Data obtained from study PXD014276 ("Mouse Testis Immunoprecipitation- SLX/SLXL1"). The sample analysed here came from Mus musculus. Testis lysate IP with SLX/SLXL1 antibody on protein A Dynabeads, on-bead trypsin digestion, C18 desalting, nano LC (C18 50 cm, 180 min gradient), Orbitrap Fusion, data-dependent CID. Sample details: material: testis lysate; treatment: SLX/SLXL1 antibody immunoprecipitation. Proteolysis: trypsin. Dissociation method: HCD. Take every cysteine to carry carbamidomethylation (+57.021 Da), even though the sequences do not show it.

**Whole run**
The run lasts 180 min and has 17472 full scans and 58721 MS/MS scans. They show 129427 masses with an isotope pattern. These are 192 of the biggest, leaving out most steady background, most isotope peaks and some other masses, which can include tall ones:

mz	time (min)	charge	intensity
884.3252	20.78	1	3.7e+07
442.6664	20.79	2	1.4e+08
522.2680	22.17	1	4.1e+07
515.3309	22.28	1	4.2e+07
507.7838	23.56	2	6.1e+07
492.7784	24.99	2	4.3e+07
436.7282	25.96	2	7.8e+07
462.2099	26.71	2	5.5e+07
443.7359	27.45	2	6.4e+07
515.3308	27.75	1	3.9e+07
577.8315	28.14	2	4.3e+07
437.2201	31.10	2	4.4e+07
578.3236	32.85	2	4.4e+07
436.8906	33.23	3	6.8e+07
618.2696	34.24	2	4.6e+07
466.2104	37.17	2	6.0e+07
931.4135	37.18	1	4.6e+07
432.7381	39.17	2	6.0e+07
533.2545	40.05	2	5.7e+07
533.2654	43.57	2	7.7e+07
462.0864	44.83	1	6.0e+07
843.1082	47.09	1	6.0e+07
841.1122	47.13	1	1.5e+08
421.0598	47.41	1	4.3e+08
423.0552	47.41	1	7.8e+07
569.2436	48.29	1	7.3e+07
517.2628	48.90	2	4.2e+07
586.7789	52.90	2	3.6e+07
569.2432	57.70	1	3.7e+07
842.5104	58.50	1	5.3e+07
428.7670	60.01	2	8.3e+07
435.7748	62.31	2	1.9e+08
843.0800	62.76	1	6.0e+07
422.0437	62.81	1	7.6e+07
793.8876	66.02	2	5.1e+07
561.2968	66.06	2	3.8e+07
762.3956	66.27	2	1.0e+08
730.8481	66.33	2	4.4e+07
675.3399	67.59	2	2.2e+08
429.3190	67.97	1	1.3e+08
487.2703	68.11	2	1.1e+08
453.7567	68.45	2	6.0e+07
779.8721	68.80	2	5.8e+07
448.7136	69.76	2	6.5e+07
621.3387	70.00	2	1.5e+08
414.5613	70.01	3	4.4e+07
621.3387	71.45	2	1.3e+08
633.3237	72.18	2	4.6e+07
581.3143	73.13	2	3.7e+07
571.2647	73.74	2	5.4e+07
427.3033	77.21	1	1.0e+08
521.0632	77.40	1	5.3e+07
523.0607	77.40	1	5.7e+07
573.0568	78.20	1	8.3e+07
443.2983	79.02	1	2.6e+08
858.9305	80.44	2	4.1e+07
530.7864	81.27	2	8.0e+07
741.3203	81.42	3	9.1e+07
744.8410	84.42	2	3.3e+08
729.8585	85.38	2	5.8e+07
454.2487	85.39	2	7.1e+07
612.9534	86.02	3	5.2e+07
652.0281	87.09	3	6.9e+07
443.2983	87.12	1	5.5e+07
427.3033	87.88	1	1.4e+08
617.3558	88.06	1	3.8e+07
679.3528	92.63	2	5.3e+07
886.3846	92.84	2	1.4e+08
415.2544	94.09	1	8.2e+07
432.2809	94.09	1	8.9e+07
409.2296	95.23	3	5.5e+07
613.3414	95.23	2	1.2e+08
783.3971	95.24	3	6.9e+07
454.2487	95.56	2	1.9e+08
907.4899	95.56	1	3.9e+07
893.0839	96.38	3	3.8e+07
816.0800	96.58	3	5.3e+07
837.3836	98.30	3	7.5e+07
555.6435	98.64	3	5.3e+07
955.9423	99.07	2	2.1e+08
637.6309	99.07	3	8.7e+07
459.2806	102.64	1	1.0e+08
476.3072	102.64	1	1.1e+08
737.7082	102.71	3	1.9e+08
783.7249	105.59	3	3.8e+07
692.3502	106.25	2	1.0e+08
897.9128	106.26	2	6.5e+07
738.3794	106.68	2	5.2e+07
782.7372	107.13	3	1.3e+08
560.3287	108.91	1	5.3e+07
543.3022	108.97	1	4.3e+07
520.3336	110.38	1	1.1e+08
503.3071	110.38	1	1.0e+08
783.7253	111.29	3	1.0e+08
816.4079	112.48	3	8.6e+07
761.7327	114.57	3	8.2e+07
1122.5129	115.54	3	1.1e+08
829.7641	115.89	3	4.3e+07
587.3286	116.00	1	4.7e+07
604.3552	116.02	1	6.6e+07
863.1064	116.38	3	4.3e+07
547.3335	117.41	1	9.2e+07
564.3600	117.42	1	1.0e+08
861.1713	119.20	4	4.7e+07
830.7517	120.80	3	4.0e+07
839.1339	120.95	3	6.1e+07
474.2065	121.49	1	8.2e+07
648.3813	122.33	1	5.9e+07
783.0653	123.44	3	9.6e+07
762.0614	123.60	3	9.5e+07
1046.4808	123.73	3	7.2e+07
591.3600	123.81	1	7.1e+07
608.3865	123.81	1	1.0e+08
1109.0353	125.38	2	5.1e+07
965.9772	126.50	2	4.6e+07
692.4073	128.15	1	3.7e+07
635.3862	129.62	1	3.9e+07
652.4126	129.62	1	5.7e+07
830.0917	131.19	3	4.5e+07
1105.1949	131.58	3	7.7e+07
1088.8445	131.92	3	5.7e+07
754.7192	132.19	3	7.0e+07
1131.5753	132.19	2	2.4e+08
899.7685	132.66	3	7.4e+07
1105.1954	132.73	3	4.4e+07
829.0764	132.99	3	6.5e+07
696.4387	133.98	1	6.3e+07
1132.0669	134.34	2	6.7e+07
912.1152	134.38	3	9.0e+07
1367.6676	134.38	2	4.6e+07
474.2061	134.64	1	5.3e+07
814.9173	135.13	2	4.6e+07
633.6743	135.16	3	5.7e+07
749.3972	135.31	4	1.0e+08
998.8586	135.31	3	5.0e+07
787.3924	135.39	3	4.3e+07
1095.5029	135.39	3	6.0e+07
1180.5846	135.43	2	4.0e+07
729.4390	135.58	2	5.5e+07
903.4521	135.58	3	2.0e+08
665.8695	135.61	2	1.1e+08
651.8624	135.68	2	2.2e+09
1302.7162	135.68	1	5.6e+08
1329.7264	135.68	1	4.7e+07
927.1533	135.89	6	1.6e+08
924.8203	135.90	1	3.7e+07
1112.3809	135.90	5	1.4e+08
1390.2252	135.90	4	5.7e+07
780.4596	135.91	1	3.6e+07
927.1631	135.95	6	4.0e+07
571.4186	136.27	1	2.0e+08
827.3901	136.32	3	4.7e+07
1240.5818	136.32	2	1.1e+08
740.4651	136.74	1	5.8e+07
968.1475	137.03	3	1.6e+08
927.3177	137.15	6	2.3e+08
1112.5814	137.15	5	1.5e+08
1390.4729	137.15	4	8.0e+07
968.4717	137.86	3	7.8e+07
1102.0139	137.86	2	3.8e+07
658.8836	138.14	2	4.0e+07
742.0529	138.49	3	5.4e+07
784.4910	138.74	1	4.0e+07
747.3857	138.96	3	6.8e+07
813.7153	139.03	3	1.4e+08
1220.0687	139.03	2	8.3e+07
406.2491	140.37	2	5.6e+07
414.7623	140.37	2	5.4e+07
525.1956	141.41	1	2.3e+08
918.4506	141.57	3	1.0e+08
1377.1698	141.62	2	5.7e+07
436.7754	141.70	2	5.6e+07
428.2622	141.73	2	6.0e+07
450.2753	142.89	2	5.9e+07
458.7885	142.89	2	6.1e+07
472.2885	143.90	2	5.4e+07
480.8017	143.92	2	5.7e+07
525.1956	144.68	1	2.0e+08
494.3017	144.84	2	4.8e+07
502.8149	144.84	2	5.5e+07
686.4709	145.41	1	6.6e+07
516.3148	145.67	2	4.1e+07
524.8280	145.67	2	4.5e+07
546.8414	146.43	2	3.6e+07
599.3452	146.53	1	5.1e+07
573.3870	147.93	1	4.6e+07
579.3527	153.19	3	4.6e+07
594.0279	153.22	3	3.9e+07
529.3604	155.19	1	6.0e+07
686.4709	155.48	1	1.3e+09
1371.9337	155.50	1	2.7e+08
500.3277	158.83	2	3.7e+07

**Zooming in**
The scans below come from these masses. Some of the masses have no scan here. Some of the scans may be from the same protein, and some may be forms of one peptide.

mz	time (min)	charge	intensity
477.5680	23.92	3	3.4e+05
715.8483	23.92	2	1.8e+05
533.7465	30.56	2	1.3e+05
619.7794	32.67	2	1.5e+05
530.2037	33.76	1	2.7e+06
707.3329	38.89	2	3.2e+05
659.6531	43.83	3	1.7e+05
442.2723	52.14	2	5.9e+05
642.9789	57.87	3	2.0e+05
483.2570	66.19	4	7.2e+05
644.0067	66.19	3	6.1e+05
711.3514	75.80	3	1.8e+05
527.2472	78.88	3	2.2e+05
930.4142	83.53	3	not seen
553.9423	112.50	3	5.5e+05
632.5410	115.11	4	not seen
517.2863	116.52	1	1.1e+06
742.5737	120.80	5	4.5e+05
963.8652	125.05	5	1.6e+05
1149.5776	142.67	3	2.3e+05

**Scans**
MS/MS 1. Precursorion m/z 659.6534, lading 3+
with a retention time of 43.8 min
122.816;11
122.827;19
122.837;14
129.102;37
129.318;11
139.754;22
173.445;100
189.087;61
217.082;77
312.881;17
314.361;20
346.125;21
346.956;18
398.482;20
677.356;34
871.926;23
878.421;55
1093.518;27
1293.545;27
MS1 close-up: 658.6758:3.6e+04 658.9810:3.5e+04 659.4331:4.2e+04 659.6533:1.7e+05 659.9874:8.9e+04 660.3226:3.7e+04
Rank 1: SEEPLKAEGSASNSNSELK
Confidence: 90%
Source protein: Lysine-specific demethylase 3B (Kdm3b, Q6ZPY7)
Explained peaks: 129.10 y1-H2O; 189.09 a2; 217.08 b2; 346.13 b3; 677.36 y6; 871.93 y17-H2O^2+; 878.42 y8; 1093.52 y11

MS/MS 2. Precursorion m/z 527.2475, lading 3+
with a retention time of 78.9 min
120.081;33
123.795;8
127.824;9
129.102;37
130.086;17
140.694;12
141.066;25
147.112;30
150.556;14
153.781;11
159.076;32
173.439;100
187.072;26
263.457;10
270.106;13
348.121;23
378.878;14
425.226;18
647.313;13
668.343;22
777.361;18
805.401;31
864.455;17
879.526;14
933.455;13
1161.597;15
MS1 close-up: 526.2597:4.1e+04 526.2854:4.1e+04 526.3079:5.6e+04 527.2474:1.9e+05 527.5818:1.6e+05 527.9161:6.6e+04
Rank 1: GETMDLQHGSVFMK
Confidence: 90%
Source protein: L-lactate dehydrogenase (Ldhal6b, Q8BVP2)
Explained peaks: 120.08 Imm-F; 129.10 y1-H2O; 130.09 y1-NH3; 147.11 y1; 159.08 a2; 187.07 b2; 270.11 b3-H2O; 348.12 internal TMD; 425.23 y3; 668.34 y6; 805.40 y7; 933.46 y8

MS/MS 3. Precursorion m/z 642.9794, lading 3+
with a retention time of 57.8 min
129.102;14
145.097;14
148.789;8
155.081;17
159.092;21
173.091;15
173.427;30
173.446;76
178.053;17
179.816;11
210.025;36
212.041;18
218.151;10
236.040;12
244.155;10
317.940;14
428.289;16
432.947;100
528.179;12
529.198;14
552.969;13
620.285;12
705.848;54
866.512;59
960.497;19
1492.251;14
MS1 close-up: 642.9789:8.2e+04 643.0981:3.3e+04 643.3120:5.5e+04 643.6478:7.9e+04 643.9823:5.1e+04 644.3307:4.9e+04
Rank 1: ATASWPESHSSAESAPLAK
Confidence: 90%
Source protein: Lysine-specific demethylase 3B (Kdm3b, Q6ZPY7)
Explained peaks: 129.10 y1-H2O; 145.10 a2; 155.08 b2-H2O; 159.09 Imm-W; 173.09 b2; 218.15 y2; 428.29 y4; 705.85 y14^2+; 960.50 y10

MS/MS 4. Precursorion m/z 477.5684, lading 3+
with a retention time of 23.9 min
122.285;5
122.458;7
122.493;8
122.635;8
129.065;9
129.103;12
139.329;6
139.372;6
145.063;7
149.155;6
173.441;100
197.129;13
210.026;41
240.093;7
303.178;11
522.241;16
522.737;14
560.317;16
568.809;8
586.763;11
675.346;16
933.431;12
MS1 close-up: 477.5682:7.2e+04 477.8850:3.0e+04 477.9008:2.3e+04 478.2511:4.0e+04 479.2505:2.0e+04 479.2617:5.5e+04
Rank 1: QIQQEEDEKQR
Confidence: 90%
Source protein: Microtubule nucleation factor SSNA1 (Ssna1, Q9JJ94)
Explained peaks: 303.18 y2; 522.24 y8-H2O^2+; 522.74 y8-NH3^2+; 560.32 y4; 586.76 y9-NH3^2+; 675.35 y5; 933.43 y7

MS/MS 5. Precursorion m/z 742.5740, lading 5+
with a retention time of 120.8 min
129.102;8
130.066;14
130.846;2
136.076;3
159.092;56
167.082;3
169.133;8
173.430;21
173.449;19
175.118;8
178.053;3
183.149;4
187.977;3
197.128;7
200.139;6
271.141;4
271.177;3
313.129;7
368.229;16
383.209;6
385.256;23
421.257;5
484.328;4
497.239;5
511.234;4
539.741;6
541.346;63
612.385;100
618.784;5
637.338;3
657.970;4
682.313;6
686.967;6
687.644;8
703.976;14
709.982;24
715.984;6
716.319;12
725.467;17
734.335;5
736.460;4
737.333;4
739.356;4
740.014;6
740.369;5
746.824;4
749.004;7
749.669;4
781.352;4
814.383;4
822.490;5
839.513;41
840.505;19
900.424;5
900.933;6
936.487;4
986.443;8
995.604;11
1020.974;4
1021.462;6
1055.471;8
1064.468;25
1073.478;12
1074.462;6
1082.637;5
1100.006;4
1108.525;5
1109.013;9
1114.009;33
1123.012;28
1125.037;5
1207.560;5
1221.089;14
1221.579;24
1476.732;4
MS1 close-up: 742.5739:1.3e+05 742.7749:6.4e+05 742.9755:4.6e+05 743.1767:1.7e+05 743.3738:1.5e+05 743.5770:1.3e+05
Rank 1: LGIHSESCHGWVLGEHGDSSVPVWSGVNIAGVPLR
Confidence: 99%
Source protein: L-lactate dehydrogenase (Ldhal6b, Q8BVP2)
Explained peaks: 159.09 Imm-W; 169.13 internal VP-CO; 175.12 y1; 197.13 internal VP; 271.14 internal GVN; 271.18 y5^2+; 368.23 y3-NH3; 383.21 internal PVW; 385.26 y3; 421.26 b4; 484.33 y4; 511.23 b9^2+; 539.74 b10^2+; 541.35 y5; 612.39 y6; 637.34 b6; 657.97 b18^3+; 682.31 b12^2+; 686.97 b19^3+; 715.98 b20^3+; 716.32 b20^3+ isotope; 725.47 y7; 749.00 b21^3+; 781.35 b22^3+; 814.38 b23^3+; 822.49 y8-NH3; 839.51 y8; 900.42 b16^2+; 900.93 b16^2+ isotope; 986.44 b18^2+; 995.60 y10; 1021.46 b9; 1064.47 b20-H2O^2+; 1073.48 b20^2+; 1082.64 y11; 1114.01 b21-H2O^2+; 1123.01 b21^2+; 1221.09 b23^2+; 1221.58 b23^2+ isotope; 1476.73 b13

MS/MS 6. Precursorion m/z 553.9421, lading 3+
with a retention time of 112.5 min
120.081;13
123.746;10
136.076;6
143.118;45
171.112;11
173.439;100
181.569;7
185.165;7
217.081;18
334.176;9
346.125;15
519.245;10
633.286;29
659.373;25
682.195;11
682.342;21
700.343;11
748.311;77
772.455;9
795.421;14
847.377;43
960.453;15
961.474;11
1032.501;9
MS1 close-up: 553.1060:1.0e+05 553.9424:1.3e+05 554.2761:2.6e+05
Rank 1: GLTDELALVDNNEEK
Confidence: 90%
Source protein: L-lactate dehydrogenase (Ldhal6b, Q8BVP2)
Explained peaks: 143.12 a2; 171.11 b2; 217.08 internal TD; 346.13 internal TDE; 519.25 y4; 633.29 y5; 682.34 b7-H2O; 700.34 b7; 748.31 y6; 795.42 b8-H2O; 847.38 y7; 960.45 y8

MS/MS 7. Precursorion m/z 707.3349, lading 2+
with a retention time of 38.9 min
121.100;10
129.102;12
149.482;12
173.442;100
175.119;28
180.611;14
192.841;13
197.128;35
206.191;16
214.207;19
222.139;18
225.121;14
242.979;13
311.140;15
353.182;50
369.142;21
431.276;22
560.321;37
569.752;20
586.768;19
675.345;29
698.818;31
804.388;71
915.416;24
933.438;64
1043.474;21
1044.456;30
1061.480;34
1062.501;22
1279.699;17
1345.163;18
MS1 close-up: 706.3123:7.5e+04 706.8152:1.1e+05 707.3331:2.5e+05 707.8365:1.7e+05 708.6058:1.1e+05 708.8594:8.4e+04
Compared with scan 4, this peptide measures about 17.03 Da lighter. The peaks in common include scan 4's y4, y5 and y7.
Rank 1: (pyro)-QIQQEEDEKQR
Confidence: 99%
Source protein: Microtubule nucleation factor SSNA1 (Ssna1, Q9JJ94)
Explained peaks: 175.12 y1; 197.13 a2; 225.12 b2; 353.18 b3; 431.28 y3; 560.32 y4; 586.77 y9-NH3^2+; 675.35 y5; 698.82 precursor-NH3^2+; 804.39 y6; 915.42 y7-H2O; 933.44 y7; 1043.47 y8-H2O; 1044.46 y8-NH3; 1061.48 y8

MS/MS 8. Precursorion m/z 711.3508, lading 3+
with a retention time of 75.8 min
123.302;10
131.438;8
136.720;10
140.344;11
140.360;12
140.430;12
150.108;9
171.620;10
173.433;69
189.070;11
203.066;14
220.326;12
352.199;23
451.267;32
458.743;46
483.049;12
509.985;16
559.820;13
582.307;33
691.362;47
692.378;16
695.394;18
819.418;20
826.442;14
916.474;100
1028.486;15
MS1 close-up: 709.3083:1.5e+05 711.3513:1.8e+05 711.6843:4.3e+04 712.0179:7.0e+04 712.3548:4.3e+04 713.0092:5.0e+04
Rank 1: LTHVMLMDSSTPQSEGGTIK
Confidence: 90%
Source protein: Lysine-specific demethylase 3B (Kdm3b, Q6ZPY7)
Explained peaks: 203.07 internal DS; 352.20 b3; 451.27 b4; 458.74 y9^2+; 582.31 b5; 691.36 y7; 695.39 b6; 819.42 y8; 826.44 b7; 916.47 y9; 1028.49 b9

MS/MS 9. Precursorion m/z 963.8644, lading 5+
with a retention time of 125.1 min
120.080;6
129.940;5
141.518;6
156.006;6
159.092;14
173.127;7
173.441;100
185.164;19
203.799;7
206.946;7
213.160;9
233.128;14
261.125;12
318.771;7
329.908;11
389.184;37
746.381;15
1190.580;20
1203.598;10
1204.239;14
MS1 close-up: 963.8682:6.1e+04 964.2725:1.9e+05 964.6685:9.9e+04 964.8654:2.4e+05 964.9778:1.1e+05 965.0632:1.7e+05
Rank 1: no reliable match

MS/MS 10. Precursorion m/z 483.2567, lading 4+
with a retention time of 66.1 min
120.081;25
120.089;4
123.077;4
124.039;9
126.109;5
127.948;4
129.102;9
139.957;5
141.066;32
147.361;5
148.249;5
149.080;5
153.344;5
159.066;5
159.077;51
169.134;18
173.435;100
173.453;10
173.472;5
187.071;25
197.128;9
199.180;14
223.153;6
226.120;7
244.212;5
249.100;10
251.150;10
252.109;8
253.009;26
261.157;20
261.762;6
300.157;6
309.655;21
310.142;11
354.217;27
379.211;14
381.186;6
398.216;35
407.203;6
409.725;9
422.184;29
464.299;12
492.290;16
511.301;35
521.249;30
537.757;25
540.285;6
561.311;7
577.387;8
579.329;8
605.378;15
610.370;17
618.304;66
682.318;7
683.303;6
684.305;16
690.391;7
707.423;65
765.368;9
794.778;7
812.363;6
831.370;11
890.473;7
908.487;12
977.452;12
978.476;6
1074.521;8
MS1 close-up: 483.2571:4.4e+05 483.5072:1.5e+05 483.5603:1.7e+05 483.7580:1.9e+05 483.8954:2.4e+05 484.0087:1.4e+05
Rank 1: GELIQHISSEEPVLHNK
Confidence: 90%
Source protein: L-lactate dehydrogenase (Ldhal6b, Q8BVP2)
Explained peaks: 129.10 y1-H2O; 159.08 a2; 187.07 b2; 261.16 y2; 300.16 b3; 354.22 y6^2+; 379.21 internal IQH; 381.19 y3-NH3; 398.22 y3; 511.30 y4; 610.37 y5; 690.39 y6-NH3; 707.42 y6

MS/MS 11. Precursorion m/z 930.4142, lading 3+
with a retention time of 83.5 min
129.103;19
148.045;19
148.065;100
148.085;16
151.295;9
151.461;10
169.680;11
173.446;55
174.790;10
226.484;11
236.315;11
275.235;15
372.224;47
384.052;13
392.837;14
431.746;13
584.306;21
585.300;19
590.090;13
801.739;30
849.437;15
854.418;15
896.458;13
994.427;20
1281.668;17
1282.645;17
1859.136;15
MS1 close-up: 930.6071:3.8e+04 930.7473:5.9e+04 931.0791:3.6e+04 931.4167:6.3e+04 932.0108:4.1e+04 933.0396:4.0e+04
Rank 1: unknown

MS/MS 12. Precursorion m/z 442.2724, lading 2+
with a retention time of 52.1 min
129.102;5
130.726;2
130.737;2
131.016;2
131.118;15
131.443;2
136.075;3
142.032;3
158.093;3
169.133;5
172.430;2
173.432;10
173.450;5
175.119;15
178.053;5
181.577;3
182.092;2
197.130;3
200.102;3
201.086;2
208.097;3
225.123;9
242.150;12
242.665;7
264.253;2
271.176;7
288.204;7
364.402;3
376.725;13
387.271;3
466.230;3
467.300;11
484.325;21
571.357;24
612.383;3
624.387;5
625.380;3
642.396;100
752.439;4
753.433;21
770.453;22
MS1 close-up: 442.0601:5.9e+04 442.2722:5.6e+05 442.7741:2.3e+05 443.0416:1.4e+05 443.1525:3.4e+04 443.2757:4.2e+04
Rank 1: IQASPVLR
Confidence: 99%
Source protein: Isoform 2 of Spermatogenesis-associated protein 24 (Spata24, Q6P926-2)
Explained peaks: 158.09 y1-NH3; 169.13 internal PV-CO; 175.12 y1; 197.13 internal PV; 200.10 internal QA; 225.12 b2-NH3; 242.15 b2; 242.67 y4^2+; 271.18 y2-NH3; 288.20 y2; 376.73 y7-H2O^2+; 387.27 y3; 467.30 y4-NH3; 484.33 y4; 571.36 y5; 624.39 y6-H2O; 642.40 y6; 752.44 y7-H2O; 753.43 y7-NH3; 770.45 y7

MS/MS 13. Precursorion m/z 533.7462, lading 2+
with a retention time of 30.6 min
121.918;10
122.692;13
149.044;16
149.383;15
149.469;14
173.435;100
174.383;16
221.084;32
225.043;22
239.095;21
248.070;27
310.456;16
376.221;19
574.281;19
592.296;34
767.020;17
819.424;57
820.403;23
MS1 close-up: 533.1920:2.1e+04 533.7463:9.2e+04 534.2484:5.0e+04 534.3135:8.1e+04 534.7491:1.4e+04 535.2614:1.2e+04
Rank 1: SCNLTDTQK
Confidence: 90%
Source protein: Lysine-specific demethylase 3B (Kdm3b, Q6ZPY7)
Explained peaks: 248.07 b2; 376.22 y3; 574.28 y5-H2O; 592.30 y5; 819.42 y7

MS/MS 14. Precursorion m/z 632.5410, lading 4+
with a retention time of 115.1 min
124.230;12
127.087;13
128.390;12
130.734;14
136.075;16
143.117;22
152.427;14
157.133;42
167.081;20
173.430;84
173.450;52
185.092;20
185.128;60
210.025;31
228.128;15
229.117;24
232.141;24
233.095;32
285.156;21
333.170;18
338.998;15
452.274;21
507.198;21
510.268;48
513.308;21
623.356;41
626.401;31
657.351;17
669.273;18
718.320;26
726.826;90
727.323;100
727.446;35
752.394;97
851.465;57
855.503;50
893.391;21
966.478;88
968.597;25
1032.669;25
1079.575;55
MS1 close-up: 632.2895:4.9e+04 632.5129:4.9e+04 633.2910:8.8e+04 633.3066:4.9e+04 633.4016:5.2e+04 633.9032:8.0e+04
Rank 1: EMAMGLNVLDPHTSHSWLCDGR with an M+1 precursor
Confidence: 60%
Close rivals: other (confidence 40%)
Source protein: Lysine-specific demethylase 3B (Kdm3b, Q6ZPY7), if the peptide is right
Explained peaks: 232.14 y2; 233.10 a2; 285.16 internal GLN; 507.20 y4; 726.83 y12^2+; 727.32 b19^3+; 893.39 y7

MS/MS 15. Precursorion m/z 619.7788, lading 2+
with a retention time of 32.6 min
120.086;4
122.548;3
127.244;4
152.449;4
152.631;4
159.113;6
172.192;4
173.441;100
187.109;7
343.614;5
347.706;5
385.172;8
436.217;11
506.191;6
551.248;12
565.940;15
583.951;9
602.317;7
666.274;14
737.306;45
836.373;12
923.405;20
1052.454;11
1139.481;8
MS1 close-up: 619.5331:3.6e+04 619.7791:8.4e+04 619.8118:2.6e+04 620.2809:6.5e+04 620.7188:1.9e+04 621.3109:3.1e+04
Rank 1: VSESVADDSSSR
Confidence: 99%
Source protein: Lysine-specific demethylase 3B (Kdm3b, Q6ZPY7)
Explained peaks: 159.11 a2; 187.11 b2; 385.17 b4-H2O; 436.22 y4; 551.25 y5; 666.27 y6; 737.31 y7; 836.37 y8; 923.41 y9; 1052.45 y10; 1139.48 y11

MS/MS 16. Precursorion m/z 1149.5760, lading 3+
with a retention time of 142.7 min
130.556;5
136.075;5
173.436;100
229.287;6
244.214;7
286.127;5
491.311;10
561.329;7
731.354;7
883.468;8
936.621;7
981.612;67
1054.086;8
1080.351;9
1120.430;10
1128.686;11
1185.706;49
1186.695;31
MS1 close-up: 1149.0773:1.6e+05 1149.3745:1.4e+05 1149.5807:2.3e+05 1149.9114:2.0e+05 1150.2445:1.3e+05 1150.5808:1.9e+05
Rank 1: LCAEGATGPSTEESPGIDYVQVGFPPLLSIVSR
Confidence: 60%
Close rivals: other (confidence 40%)
Source protein: Gem-associated protein 2 (Gemin2, Q9CQQ4), if the peptide is right
Explained peaks: 136.08 Imm-Y; 491.31 y9^2+; 981.61 y9; 1128.69 y10; 1185.71 y11

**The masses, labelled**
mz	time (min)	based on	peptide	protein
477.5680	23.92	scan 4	QIQQEEDEKQR	Ssna1
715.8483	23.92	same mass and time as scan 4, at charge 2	QIQQEEDEKQR	Ssna1
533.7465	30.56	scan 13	SCNLTDTQK	Kdm3b
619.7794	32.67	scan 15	VSESVADDSSSR	Kdm3b
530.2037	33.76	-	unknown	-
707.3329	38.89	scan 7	(pyro)-QIQQEEDEKQR	Ssna1
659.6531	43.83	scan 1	SEEPLKAEGSASNSNSELK	Kdm3b
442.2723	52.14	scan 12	IQASPVLR	Spata24
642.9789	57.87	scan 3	ATASWPESHSSAESAPLAK	Kdm3b
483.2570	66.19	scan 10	GELIQHISSEEPVLHNK	Ldhal6b
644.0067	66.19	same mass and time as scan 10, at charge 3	GELIQHISSEEPVLHNK	Ldhal6b
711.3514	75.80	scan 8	LTHVMLMDSSTPQSEGGTIK	Kdm3b
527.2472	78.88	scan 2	GETMDLQHGSVFMK	Ldhal6b
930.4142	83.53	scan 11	unknown	-
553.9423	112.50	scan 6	GLTDELALVDNNEEK	Ldhal6b
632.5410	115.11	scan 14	EMAMGLNVLDPHTSHSWLCDGR with an M+1 precursor (uncertain)	Kdm3b, if the peptide is right
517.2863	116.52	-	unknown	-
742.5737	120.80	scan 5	LGIHSESCHGWVLGEHGDSSVPVWSGVNIAGVPLR	Ldhal6b
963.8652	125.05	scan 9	unknown	-
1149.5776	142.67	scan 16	LCAEGATGPSTEESPGIDYVQVGFPPLLSIVSR (uncertain)	Gemin2, if the peptide is right

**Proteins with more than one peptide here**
- Scans 1, 3, 8, 13 and 15: 5 peptides of Lysine-specific demethylase 3B (Kdm3b, Q6ZPY7). These scans cover residues 247-266, 544-555, 671-689, 1189-1207 and 1357-1365 of its 1762 residues. Scan 14 may belong here too.
- Scans 2, 5, 6 and 10: 4 peptides of L-lactate dehydrogenase (Ldhal6b, Q8BVP2). These scans cover residues 56-72, 93-107, 110-123 and 228-262 of its 382 residues.